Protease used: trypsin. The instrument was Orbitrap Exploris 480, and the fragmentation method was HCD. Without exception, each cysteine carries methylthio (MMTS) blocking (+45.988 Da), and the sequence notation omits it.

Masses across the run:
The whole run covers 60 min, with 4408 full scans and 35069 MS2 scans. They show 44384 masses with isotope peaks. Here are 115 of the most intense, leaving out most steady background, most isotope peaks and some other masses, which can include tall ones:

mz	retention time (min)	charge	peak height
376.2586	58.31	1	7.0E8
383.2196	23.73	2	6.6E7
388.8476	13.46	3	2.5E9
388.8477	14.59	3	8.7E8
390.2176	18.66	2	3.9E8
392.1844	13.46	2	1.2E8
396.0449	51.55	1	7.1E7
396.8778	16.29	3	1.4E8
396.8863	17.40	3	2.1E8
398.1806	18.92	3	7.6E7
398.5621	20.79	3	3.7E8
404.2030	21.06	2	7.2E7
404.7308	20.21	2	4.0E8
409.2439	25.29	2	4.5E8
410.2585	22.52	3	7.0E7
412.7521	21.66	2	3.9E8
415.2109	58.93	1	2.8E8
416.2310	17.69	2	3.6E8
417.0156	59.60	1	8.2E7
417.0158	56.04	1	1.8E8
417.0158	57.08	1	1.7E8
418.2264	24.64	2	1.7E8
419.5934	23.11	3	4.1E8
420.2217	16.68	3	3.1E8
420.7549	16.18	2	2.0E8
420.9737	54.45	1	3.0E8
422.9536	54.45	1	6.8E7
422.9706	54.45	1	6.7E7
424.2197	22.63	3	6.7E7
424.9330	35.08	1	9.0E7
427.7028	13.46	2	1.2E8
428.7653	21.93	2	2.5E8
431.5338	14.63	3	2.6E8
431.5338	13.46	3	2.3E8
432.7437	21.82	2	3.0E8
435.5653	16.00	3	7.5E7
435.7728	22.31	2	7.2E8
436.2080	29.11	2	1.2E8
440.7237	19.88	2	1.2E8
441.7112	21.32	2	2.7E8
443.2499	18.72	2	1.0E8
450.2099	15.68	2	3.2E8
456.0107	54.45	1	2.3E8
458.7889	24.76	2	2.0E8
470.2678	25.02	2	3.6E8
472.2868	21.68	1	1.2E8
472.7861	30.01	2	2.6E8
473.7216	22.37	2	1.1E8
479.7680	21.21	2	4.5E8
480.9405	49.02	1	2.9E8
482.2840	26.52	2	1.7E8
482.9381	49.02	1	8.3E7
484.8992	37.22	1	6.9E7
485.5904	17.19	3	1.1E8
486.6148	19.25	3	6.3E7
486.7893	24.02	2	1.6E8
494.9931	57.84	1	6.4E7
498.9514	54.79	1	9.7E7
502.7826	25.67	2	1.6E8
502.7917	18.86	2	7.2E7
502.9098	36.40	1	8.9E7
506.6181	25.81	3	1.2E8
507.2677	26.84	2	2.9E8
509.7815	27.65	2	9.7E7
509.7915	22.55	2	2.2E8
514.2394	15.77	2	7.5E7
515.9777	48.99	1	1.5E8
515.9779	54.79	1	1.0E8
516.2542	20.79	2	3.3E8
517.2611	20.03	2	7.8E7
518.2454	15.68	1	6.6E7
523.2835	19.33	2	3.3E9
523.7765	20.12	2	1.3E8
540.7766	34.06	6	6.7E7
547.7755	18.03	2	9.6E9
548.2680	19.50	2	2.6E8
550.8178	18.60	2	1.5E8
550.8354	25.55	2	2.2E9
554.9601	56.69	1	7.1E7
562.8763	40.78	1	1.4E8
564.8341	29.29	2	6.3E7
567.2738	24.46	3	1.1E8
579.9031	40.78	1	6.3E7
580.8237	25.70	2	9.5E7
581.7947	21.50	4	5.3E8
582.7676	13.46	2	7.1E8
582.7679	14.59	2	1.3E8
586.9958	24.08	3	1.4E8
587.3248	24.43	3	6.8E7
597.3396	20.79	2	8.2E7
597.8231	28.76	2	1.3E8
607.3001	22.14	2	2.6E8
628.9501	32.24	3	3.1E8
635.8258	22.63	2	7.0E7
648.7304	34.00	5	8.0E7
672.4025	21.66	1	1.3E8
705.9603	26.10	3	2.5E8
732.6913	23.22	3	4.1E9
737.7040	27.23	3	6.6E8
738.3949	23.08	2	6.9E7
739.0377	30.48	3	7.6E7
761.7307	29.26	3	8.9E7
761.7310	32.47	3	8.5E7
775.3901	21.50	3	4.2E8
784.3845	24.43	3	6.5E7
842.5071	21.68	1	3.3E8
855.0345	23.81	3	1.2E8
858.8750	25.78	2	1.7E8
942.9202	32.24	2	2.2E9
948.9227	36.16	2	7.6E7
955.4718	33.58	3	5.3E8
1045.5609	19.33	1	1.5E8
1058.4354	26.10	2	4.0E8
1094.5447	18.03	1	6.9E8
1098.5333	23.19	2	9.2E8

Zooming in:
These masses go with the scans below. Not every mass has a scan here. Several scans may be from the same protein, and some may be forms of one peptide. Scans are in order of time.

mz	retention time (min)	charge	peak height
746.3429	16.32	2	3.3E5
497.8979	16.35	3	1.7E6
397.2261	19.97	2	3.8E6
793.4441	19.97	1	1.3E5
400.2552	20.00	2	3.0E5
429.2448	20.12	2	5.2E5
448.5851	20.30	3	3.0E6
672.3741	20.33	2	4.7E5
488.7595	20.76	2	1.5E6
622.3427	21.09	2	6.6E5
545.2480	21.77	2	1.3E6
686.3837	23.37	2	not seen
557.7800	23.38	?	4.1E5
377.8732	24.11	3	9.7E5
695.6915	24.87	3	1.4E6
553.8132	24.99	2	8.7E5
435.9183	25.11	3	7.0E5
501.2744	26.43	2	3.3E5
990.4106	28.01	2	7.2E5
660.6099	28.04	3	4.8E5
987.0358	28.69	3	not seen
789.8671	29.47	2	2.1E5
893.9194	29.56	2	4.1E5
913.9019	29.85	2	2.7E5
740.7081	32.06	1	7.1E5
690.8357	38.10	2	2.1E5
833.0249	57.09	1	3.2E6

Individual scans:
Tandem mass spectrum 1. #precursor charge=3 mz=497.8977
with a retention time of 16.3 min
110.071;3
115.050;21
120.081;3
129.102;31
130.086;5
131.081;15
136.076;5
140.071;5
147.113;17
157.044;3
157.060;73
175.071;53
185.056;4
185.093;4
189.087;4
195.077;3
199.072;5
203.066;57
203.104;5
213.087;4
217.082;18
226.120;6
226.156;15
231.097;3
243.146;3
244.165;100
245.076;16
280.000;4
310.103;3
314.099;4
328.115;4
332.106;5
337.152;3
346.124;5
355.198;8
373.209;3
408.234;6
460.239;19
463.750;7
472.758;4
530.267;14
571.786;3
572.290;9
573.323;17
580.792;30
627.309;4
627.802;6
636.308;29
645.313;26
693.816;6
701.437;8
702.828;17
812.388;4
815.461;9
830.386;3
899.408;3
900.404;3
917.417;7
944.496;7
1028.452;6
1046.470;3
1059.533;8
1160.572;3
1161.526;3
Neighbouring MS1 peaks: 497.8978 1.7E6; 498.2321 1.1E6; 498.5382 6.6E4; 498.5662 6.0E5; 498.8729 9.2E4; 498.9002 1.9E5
Assignments: y1-H2O 129.102, y1-NH3 130.086, y1 147.113, a2 189.087, b2-H2O 199.072, b2 217.082, b3-H2O 314.099, b3 332.106, y8-H2O²⁺ 463.750, y8²⁺ 472.758, y9²⁺ 530.267, y10-H2O²⁺ 571.786, y5 573.323, y10²⁺ 580.792, y8 944.496, y9 1059.533, y10 1160.572
Top hit: ESDTDDKQPTDLK (0.99)

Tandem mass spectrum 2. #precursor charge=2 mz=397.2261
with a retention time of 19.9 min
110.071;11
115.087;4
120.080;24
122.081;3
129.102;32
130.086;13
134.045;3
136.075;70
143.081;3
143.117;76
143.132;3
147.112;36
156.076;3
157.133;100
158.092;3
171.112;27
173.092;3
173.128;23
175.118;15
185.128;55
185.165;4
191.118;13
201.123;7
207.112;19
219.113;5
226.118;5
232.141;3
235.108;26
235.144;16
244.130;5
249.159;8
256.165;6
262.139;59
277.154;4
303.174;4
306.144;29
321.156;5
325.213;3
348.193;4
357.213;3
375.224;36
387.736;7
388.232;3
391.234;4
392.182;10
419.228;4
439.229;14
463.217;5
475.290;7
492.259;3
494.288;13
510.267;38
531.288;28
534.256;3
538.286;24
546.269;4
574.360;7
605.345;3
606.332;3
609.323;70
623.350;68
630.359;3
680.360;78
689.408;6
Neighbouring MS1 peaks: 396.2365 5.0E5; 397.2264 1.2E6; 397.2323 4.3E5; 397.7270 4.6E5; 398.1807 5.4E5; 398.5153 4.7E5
Assignments: internal-AA-CO 115.087, y1-H2O 129.102, y1-NH3 130.086, immonium Y 136.075, internal-AA 143.081, y1 147.112, a2 157.133, b2 185.128, internal-AY-CO 207.112, internal-AY 235.108, y2-H2O 244.130, internal-YI-CO 249.159, b3 256.165, y2 262.139, internal-YI 277.154, internal-AAY 306.144, internal-AYI 348.193, y3-H2O 357.213, y3 375.224, a4 391.234, internal-YID 392.182, b4 419.228, internal-AYID 463.217, y4 538.286, y5 609.323, y6 680.360
Top hit: LAAYIDK (0.98)

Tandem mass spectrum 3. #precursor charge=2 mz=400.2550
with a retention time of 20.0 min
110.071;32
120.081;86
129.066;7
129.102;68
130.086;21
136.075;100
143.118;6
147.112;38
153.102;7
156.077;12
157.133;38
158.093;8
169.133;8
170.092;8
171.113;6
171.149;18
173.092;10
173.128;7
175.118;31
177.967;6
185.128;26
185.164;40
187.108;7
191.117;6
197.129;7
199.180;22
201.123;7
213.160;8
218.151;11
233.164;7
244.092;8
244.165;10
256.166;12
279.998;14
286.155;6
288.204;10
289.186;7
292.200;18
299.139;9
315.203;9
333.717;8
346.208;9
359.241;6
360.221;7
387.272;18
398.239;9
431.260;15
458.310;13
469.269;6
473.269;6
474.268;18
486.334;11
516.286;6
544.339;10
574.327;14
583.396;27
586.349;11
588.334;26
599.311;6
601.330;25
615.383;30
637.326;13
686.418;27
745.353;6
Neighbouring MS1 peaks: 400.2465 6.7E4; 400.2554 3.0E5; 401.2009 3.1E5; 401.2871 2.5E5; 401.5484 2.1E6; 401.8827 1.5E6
Assignments: y1-H2O 129.102, y1-NH3 130.086, y1 147.112, a2 157.133, b2 185.128, y2-NH3 201.123, y2 218.151, b3 256.166, y3 289.186, y4 360.221, y5 431.260, y6 544.339, y7 615.383, y8 686.418
Top hit: LAALAAAAK (0.99)

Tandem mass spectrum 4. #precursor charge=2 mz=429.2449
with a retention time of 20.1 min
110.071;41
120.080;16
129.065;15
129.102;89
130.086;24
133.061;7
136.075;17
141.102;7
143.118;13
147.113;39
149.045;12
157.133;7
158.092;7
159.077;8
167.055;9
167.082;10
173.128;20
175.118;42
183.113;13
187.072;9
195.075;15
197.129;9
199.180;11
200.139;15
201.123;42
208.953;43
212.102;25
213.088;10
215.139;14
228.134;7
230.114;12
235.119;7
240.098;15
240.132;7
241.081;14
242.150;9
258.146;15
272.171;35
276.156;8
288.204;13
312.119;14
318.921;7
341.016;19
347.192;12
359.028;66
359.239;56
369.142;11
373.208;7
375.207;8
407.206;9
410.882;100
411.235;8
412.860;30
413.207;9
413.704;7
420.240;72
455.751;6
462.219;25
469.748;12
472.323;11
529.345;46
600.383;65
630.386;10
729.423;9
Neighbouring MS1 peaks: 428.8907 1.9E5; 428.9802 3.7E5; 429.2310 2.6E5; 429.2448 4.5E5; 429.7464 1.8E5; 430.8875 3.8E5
Assignments: y1-NH3 158.092, y1 175.118, a2 230.114, b2-H2O 240.098, b2-NH3 241.081, internal-AGI 242.150, y2 288.204, b3-NH3 312.119, y3 359.239, b4-NH3 369.142, parent-H2O²⁺ 420.240, y4 472.323, y5 529.345, y6 600.383, y7 729.423
Top hit: QEAGIALR (0.99)

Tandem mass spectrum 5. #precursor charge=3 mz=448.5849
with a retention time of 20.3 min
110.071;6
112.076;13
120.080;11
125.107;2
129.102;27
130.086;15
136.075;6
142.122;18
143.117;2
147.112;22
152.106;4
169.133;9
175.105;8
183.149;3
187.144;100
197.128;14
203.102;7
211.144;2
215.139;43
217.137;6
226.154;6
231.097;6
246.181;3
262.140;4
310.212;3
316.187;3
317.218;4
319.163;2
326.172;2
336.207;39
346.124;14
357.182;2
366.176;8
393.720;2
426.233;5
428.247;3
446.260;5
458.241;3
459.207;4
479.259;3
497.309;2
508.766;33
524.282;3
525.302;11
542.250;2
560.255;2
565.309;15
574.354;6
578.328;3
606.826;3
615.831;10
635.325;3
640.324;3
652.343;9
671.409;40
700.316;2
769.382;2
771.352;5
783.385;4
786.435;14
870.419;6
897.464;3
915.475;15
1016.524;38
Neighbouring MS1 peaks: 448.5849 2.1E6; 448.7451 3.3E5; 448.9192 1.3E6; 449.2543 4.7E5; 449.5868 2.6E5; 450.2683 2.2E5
Assignments: y1-H2O 129.102, y1-NH3 130.086, y1 147.112, a2 187.144, b2-H2O 197.128, internal-TE-CO 203.102, b2 215.139, internal-PK 226.154, internal-TE 231.097, y2 246.181, b3-H2O 310.212, internal-TIT 316.187, y3 317.218, y6²⁺ 336.207, internal-TED 346.124, y7²⁺ 393.720, internal-PKEA 426.233, y4-H2O 428.247, y4 446.260, y8²⁺ 458.241, internal-ITED 459.207, y9²⁺ 508.766, internal-PKEAV 525.302, y10²⁺ 565.309, y5 574.354, y11-H2O²⁺ 606.826, y11²⁺ 615.831, y6 671.409, y7 786.435, y8-H2O 897.464, y8 915.475, y9 1016.524
Top hit: ITITEDPKEAVK (0.99)

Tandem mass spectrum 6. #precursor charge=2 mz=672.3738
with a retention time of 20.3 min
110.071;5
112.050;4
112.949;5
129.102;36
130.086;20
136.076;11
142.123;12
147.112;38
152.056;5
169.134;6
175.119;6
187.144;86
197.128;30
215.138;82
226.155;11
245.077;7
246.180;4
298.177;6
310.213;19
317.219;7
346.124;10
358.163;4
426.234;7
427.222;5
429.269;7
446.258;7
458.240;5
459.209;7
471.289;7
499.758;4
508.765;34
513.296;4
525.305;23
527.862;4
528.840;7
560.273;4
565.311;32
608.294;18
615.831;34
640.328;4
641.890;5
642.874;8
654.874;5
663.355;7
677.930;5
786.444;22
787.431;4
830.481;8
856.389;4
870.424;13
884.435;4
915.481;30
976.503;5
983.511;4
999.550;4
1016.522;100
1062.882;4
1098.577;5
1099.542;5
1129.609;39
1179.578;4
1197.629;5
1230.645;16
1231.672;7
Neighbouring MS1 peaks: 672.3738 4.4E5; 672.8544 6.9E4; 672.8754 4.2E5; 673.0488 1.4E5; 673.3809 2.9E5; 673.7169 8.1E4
The same neutral mass as scan 5, in a different charge state and at about the same time. Recurring here: that scan's y4, y7, y8, y8²⁺, y9, y9²⁺, y10²⁺ and y11²⁺.
Assignments: y1-H2O 129.102, y1-NH3 130.086, y1 147.112, a2 187.144, b2-H2O 197.128, b2 215.138, internal-PK 226.155, internal-ED 245.077, y2 246.180, b3-H2O 310.213, y3 317.219, internal-TED 346.124, internal-PKEA 426.234, b4 429.269, y4 446.258, y8²⁺ 458.240, internal-ITED 459.209, y9-H2O²⁺ 499.758, y9²⁺ 508.765, internal-PKEAV 525.305, y10²⁺ 565.311, y11²⁺ 615.831, y7 786.444, y8 915.481, y9 1016.522, b10 1098.577, y10 1129.609, b11 1197.629, y11 1230.645
Top hit: ITITEDPKEAVK (0.99)

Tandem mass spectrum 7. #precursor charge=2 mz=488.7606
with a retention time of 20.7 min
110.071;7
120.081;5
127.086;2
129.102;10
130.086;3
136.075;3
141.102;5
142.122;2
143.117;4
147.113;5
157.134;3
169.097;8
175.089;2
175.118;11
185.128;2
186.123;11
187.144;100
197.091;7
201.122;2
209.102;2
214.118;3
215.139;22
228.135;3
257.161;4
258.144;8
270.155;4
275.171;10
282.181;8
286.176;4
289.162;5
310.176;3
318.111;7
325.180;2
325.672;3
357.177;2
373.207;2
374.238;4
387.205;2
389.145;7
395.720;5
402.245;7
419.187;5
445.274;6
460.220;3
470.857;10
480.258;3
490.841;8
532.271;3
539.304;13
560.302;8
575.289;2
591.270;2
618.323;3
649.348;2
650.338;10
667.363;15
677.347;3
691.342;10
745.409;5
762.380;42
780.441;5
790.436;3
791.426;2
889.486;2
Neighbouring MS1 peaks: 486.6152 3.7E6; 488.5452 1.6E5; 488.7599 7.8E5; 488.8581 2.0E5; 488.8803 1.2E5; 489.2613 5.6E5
Assignments: y1-H2O 129.102, y1-NH3 130.086, y1 147.113, internal-LA-CO 157.134, internal-LA 185.128, a2 187.144, b2 215.139, internal-VQ 228.135, y2-H2O 257.161, y2-NH3 258.144, y2 275.171, b3 286.176, internal-AMD 318.111, y3 374.238, internal-AMDA 389.145, y4 445.274, y5 560.302, y6 691.342, y7 762.380
Top hit: TLAMDAVQK (0.99)

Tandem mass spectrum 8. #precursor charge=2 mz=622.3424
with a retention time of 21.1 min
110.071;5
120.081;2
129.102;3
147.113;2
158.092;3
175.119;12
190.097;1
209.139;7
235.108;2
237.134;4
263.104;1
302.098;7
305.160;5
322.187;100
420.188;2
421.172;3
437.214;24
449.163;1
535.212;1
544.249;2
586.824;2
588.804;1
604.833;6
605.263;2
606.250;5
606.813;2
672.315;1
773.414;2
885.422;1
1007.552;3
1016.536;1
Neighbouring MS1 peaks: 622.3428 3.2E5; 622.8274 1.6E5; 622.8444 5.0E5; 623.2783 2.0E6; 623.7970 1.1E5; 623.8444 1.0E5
Assignments: immonium H 110.071, y1-H2O 129.102, y1 147.113, a2 209.139, b2 237.134, b6 672.315, b8 885.422, y9 1007.552
Top hit: HVASYNVNVLK (0.90)

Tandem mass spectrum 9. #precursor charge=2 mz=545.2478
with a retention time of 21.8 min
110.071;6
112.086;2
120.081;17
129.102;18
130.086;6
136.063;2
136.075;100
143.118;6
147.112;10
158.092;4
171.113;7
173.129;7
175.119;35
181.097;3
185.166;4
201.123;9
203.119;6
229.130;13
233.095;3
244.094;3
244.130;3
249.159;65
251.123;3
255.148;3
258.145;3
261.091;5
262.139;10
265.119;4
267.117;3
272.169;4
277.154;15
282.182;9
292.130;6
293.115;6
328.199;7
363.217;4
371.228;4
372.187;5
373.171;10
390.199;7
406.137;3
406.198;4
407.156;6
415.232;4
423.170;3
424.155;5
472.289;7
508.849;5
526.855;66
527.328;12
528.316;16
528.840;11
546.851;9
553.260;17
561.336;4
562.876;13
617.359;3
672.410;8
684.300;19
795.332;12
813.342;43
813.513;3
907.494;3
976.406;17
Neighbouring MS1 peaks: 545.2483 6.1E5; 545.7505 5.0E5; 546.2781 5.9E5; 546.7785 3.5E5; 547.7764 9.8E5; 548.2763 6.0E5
Assignments: y1-H2O 129.102, y1-NH3 130.086, immonium Y 136.075, y1 147.112, internal-EM-CO 233.095, internal-QD 244.094, y2-H2O 244.130, a2 249.159, internal-EM 261.091, y2 262.139, internal-YE-CO 265.119, b2 277.154, internal-YQ 292.130, internal-YE 293.115, y3-H2O 372.187, y3-NH3 373.171, y3 390.199, b3 406.198, internal-YQD 407.156, internal-MYQ 423.170, internal-YEM 424.155, y4 553.260, y5 684.300, y6-H2O 795.332, y6 813.342, y7 976.406
Top hit: LYEMYQDK (0.99)

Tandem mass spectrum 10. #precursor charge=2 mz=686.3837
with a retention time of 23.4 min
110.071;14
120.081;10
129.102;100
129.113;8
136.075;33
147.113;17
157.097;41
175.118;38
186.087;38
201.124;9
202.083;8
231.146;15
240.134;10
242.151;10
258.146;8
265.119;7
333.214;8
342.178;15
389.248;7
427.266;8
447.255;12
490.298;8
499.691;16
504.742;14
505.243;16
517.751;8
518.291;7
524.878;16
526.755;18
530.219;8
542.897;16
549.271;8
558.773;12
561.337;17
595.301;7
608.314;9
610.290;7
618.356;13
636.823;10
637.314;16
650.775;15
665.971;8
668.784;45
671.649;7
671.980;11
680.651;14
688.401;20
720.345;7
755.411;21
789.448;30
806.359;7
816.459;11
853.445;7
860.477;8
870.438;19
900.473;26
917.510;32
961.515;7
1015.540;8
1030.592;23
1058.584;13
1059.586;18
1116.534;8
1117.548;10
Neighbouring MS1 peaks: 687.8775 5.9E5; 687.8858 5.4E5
Assignments: a2 129.102, y1 147.113, b2 157.097, internal-GLS-H2O 240.134, internal-GLS 258.146, b4 342.178, y5 518.291, y7 688.401, y8 789.448, y9-NH3 900.473, y9 917.510, y10 1030.592
Top hit: GVGQIQTGLSNAVK (0.99)

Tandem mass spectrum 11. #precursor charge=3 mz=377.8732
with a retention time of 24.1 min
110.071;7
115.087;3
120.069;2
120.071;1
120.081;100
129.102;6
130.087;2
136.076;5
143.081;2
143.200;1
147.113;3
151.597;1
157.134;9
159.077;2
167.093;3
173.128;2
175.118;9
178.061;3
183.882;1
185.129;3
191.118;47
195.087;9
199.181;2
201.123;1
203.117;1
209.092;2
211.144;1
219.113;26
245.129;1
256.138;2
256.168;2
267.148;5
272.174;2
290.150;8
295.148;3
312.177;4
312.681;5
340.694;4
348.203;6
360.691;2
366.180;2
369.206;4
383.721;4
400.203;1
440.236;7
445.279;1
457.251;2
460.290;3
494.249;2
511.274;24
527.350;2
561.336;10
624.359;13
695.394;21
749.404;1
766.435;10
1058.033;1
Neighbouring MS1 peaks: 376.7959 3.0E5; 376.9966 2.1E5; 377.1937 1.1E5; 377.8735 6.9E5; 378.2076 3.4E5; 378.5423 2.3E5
Assignments: none
Top hit: unassigned

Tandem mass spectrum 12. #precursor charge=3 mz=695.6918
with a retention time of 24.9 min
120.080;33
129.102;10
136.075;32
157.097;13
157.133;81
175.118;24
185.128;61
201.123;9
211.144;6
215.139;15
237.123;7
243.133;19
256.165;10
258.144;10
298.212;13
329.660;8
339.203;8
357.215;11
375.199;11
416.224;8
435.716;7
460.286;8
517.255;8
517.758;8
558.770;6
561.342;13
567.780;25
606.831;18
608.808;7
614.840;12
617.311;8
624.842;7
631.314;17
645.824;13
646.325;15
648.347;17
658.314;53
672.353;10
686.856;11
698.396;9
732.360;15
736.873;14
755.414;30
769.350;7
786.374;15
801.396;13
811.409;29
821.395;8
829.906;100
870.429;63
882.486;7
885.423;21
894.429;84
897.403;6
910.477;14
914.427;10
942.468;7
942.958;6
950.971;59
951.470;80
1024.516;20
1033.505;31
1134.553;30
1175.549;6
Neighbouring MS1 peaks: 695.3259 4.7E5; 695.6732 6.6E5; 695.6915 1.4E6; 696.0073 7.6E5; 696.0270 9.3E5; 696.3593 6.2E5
Assignments: a2 157.133, y1 175.118, b2 185.128, internal-LT 215.139, internal-LE 243.133, b3 298.212, y4 416.224, y11²⁺ 614.840, y6 631.314, y12²⁺ 672.353, y7 732.360, y13²⁺ 736.873, y14²⁺ 801.396, y15-NH3²⁺ 821.395, y15²⁺ 829.906, b16-NH3²⁺ 870.429, y16-H2O²⁺ 885.423, y16²⁺ 894.429, y9-NH3 942.468, y17²⁺ 950.971, y17²⁺+i 951.470
Top hit: ALLEGEEDRLNLTSQSPGR (0.99)

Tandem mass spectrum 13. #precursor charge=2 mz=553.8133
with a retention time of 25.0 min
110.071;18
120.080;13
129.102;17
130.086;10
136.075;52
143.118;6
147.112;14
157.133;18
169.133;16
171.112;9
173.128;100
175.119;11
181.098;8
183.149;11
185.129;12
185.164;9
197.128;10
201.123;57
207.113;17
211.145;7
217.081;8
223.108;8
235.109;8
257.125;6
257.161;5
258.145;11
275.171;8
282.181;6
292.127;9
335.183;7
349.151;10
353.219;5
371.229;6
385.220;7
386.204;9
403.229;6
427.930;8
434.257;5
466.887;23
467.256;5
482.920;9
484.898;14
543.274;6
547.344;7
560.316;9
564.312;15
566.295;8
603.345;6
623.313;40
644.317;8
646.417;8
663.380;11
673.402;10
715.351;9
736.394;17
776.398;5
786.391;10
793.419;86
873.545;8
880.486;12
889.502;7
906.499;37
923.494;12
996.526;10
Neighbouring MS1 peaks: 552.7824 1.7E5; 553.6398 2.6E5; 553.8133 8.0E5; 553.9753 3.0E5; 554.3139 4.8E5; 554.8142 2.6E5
Assignments: y1-H2O 129.102, y1-NH3 130.086, immonium Y 136.075, internal-IG-CO 143.118, y1 147.112, internal-IG 171.112, a2 173.128, b2 201.123, internal-QQ 257.125, y2-H2O 257.161, y2-NH3 258.145, y2 275.171, internal-YQ 292.127, internal-GYQ 349.151, b4-H2O 353.219, b4 371.229, y3-H2O 385.220, y3-NH3 386.204, y3 403.229, y4 566.295, y5 623.313, y6 736.394, y7-NH3 776.398, y7 793.419, y8 906.499
Top hit: SLIGLGYQQK (0.99)
Probable second peptide in the scan: VPPLANAPLAATAHMGK (3+, m/z 553.64): b2 197.128, y5 543.274, y6 644.317, b7 663.380, y7 715.351, y8 786.391, y10 996.526

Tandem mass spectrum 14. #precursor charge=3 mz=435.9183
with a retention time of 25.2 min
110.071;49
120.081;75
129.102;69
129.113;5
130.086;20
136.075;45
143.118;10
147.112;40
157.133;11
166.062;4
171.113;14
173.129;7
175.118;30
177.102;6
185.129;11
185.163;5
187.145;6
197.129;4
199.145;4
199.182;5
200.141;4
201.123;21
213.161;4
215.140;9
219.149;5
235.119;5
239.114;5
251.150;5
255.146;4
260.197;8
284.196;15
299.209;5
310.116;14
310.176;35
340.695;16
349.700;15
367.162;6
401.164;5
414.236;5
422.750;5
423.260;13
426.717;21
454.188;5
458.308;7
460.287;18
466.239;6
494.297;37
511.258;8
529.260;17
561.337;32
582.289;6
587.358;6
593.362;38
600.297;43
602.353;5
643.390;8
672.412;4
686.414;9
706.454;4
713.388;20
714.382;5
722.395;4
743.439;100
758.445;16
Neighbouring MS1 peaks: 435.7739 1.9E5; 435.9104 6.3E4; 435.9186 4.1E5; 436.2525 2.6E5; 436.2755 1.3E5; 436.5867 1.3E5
Assignments: y1-H2O 129.102, y1-NH3 130.086, immonium Y 136.075, y1 147.112, b2 200.141, internal-AIV 284.196, b3 299.209, y2 310.176, internal-AVDD 401.164, b4 414.236, y3 423.260, y4 494.297, b5-H2O 511.258, b5 529.260, b6-H2O 582.289, y5 593.362, b6 600.297, y6 706.454, b7 713.388
Top hit: KAVDDAIVALYK (0.99)

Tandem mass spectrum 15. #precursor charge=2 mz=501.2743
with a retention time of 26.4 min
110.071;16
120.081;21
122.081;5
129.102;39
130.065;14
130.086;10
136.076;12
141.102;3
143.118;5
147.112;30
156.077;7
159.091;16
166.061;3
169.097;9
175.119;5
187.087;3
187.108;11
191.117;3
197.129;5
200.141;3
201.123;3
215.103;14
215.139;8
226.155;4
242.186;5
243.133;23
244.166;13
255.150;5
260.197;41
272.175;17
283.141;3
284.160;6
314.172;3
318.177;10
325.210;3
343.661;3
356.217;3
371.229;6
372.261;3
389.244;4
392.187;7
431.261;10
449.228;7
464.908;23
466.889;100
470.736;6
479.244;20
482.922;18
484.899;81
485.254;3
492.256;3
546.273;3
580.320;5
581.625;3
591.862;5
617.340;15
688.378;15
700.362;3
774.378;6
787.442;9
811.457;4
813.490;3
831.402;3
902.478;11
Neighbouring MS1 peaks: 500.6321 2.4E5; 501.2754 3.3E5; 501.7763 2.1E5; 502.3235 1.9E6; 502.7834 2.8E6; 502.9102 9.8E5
Assignments: y1-H2O 129.102, y1-NH3 130.086, y1 147.112, immonium W 159.091, a2 187.108, b2 215.103, b3 314.172, y3 318.177, y4 431.261, y5 617.340, y6 688.378, y7 787.442, y8 902.478
Top hit: VDVAWLGNK (0.99)

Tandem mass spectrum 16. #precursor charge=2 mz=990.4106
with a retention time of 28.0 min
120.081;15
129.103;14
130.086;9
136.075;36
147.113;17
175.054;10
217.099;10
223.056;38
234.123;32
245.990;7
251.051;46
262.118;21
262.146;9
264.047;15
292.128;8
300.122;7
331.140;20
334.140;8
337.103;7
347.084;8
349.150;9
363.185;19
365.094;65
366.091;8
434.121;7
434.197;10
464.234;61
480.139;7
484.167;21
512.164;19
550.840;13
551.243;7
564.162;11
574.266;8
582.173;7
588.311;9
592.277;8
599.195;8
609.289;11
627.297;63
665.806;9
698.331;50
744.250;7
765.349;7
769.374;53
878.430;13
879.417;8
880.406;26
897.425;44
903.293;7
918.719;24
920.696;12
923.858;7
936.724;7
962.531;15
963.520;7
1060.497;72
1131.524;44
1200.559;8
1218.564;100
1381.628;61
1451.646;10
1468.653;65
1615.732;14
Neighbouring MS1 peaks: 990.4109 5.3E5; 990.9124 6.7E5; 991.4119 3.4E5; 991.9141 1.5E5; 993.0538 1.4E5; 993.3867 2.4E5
Assignments: immonium F 120.081, y1-H2O 129.103, y1-NH3 130.086, immonium Y 136.075, y1 147.113, a2 223.056, internal-NF-CO 234.123, b2 251.051, internal-NF 262.118, internal-CN 264.047, internal-YQ 292.128, internal-NFS-H2O 331.140, a3 337.103, b3-H2O 347.084, internal-NFS 349.150, y3 363.185, b3 365.094, y4 464.234, a4 484.167, b4 512.164, b5-NH3 582.173, b5 599.195, y5-H2O 609.289, y5 627.297, y6 698.331, b6-H2O 744.250, y7 769.374, y8-H2O 879.417, y8-NH3 880.406, y8 897.425, b8-NH3 903.293, y9 1060.497, y10 1131.524, y11-H2O 1200.559, y11 1218.564, y12 1381.628, y13-NH3 1451.646, y13 1468.653, y14 1615.732
Top hit: TCNFSYSAYQAAYTTDK (0.99)

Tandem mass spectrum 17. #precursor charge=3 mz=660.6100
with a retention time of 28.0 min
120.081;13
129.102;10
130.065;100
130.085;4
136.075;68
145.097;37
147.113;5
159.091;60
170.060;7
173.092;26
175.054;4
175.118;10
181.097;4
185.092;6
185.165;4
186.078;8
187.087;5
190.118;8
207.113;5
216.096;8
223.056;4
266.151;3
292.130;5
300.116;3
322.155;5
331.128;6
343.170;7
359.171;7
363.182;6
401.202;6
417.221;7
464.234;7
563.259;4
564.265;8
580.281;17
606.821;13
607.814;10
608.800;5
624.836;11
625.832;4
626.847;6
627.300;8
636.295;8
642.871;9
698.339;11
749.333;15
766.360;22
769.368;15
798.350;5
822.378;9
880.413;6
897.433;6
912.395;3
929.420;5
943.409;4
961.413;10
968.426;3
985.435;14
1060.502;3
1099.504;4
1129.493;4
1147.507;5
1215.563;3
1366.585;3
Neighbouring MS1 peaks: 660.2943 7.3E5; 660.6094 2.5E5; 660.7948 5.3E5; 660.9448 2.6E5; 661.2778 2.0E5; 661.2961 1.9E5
Same neutral mass as scan 16, at another charge and at about the same time. Recurring here: scan 16's y1, y3, y4, y5, y6, y7, y8 and y9.
Assignments: immonium F 120.081, y1-H2O 129.102, y1-NH3 130.085, immonium Y 136.075, y1 147.113, y3-H2O²⁺ 173.092, a2 223.056, y3 363.182, y4 464.234, y5 627.300, y6 698.339, y7 769.368, y8-NH3 880.413, y8 897.433, y9 1060.502
Top hit: TCNFSYSAYQAAYTTDK (0.99)

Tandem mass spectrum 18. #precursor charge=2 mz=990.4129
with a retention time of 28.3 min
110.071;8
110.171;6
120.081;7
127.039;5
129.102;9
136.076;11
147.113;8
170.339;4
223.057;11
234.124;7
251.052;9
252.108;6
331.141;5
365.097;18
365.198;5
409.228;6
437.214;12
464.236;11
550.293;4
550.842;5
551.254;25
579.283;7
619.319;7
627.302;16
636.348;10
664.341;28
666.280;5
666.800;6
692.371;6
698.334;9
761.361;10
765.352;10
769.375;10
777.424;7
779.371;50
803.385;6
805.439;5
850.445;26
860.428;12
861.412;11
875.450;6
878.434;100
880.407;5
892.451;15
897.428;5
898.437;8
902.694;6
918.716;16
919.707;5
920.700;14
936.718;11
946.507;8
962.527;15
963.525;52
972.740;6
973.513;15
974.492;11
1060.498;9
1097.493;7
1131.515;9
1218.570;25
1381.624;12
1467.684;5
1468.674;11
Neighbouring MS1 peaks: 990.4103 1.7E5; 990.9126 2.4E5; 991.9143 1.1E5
The same neutral mass as scan 17, in a different charge state and at about the same time. Shared peaks include that scan's y1, y4, y5, y6, y7, y8 and y9.
Assignments: immonium F 120.081, y1-H2O 129.102, immonium Y 136.076, y1 147.113, a2 223.057, b2 251.052, b3 365.097, y4 464.236, y5 627.302, y6 698.334, y7 769.375, y8-NH3 880.407, y8 897.428, y9 1060.498, y10 1131.515, y11 1218.570, y12 1381.624, y13 1468.674
Top hit: TCNFSYSAYQAAYTTDK (0.99)

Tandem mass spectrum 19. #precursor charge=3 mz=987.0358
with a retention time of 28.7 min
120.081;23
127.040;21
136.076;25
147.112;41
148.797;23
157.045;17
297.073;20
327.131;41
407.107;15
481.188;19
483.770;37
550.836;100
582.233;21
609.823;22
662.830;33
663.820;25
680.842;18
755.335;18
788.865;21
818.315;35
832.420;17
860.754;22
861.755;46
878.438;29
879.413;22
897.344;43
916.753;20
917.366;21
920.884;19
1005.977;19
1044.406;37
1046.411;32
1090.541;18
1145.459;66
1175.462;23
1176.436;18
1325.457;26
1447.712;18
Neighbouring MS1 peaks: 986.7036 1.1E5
Assignments: immonium F 120.081, immonium Y 136.076, y1 147.112, b2 297.073, internal-PDN 327.131, y4 481.188, y5 582.233, b8 818.315, y8 897.344, b9 917.366, y9 1044.406, b10 1046.411, y10 1145.459, b11 1175.462
Top hit: CFANGAHAVEECPDNYTFDAETGQCK as its M+1 isotope (0.85)

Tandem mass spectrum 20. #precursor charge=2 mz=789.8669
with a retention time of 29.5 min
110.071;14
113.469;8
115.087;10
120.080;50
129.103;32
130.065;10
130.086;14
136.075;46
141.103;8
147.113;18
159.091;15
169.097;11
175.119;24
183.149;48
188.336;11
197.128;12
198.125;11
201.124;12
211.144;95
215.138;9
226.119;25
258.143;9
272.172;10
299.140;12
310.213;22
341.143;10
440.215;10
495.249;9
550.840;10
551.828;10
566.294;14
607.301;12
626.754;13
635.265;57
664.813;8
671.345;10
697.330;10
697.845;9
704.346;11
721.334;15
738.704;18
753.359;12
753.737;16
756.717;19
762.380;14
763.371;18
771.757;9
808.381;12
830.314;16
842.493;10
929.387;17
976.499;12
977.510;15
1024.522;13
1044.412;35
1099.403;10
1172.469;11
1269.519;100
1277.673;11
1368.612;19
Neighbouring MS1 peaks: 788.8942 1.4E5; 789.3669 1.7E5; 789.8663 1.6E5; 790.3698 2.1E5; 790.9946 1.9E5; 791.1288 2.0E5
Assignments: y1-H2O 129.103, y1-NH3 130.086, immonium Y 136.075, y1 147.113, a2 183.149, internal-PV 197.128, internal-PQ-CO 198.125, y2-NH3 201.124, b2 211.144, internal-PQ 226.119, y3-NH3 258.143, b3 310.213, internal-PQD 341.143, internal-VPQD 440.215, y5 495.249, y6 566.294, y12-NH3²⁺ 626.754, y12²⁺ 635.265, y8 830.314, y9 929.387, y10 1044.412, y11 1172.469, y12 1269.519
Top hit: LPVPQDVCDAYGGAK (0.99)

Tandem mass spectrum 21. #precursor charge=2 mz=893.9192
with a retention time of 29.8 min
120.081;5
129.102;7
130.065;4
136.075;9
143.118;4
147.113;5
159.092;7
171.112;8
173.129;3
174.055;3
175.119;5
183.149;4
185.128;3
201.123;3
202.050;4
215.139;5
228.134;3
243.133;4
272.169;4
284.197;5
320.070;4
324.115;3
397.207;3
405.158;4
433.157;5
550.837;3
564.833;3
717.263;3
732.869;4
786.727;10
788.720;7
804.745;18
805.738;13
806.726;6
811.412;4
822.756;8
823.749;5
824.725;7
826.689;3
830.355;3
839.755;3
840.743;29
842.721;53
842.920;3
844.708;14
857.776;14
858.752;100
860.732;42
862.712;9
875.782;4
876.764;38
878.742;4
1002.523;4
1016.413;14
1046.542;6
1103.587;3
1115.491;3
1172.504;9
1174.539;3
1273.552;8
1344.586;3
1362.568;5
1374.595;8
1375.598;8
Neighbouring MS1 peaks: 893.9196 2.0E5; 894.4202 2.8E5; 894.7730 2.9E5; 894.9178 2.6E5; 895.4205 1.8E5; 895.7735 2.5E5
Assignments: immonium Y 136.075, a2 143.118, b2 171.112, y1 175.119, b3 284.197, y2 324.115, y5 717.263, y6 830.355, y8 1016.413, y9 1115.491, y10 1172.504, y11 1273.552, y12 1374.595, y12+i 1375.598
Top hit: VALETTGVGEITYECR (0.90)

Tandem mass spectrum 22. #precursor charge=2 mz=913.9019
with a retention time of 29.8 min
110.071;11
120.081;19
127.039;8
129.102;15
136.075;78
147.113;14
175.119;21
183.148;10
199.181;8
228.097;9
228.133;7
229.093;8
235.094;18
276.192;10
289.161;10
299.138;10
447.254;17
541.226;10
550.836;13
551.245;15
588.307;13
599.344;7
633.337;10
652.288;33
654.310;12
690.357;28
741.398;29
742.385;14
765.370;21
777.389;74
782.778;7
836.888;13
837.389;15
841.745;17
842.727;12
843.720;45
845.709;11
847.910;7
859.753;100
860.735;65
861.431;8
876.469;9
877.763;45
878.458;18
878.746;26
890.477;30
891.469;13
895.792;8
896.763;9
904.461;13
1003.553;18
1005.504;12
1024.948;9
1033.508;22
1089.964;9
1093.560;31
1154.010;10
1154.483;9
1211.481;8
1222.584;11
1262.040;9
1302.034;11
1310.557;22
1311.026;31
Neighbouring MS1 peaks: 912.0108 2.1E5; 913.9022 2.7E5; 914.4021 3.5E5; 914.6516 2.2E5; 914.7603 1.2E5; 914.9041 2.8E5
Assignments: y1 175.119, a2 235.094, y2 289.161, y4 551.245, y5 652.288, y6 765.370, y7-NH3 861.431, y7 878.458, y9 1093.560, y10 1222.584
Top hit: CLNNNESQLITCINR (0.95)

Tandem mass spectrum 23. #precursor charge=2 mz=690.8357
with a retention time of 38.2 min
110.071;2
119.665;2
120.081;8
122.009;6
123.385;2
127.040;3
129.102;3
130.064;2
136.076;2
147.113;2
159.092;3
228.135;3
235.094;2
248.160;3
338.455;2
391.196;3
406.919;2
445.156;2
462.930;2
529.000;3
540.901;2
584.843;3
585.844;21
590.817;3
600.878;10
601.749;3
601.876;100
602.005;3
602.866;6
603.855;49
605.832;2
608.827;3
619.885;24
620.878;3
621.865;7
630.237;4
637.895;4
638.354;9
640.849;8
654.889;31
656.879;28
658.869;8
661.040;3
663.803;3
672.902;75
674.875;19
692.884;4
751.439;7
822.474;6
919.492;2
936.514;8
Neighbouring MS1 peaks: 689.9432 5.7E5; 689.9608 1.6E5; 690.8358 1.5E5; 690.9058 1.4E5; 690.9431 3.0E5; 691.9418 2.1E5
Assignments: y1-H2O 129.102, immonium Y 136.076, y1 147.113, y2 248.160, b4 445.156, b6 630.237, y5 638.354, y6 751.439, y7 822.474, y8-NH3 919.492, y8 936.514
Top hit: (pyro)-QACLNAINYLTK (0.90)

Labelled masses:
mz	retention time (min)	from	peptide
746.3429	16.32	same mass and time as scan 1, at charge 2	ESDTDDKQPTDLK
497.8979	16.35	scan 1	ESDTDDKQPTDLK
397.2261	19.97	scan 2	LAAYIDK
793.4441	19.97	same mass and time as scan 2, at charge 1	LAAYIDK
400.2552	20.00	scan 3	LAALAAAAK
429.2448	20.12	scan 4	QEAGIALR
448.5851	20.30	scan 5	ITITEDPKEAVK
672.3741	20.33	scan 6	ITITEDPKEAVK
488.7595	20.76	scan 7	TLAMDAVQK
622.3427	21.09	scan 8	HVASYNVNVLK
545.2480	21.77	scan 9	LYEMYQDK
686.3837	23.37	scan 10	GVGQIQTGLSNAVK
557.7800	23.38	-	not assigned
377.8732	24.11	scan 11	not assigned
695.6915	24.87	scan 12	ALLEGEEDRLNLTSQSPGR
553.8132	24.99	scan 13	SLIGLGYQQK
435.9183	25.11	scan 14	KAVDDAIVALYK
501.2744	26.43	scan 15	VDVAWLGNK
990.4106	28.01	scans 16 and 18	TCNFSYSAYQAAYTTDK
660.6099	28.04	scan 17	TCNFSYSAYQAAYTTDK
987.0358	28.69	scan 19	CFANGAHAVEECPDNYTFDAETGQCK as its M+1 isotope
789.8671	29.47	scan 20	LPVPQDVCDAYGGAK
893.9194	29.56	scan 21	VALETTGVGEITYECR
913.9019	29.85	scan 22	CLNNNESQLITCINR
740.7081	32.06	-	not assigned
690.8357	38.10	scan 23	(pyro)-QACLNAINYLTK
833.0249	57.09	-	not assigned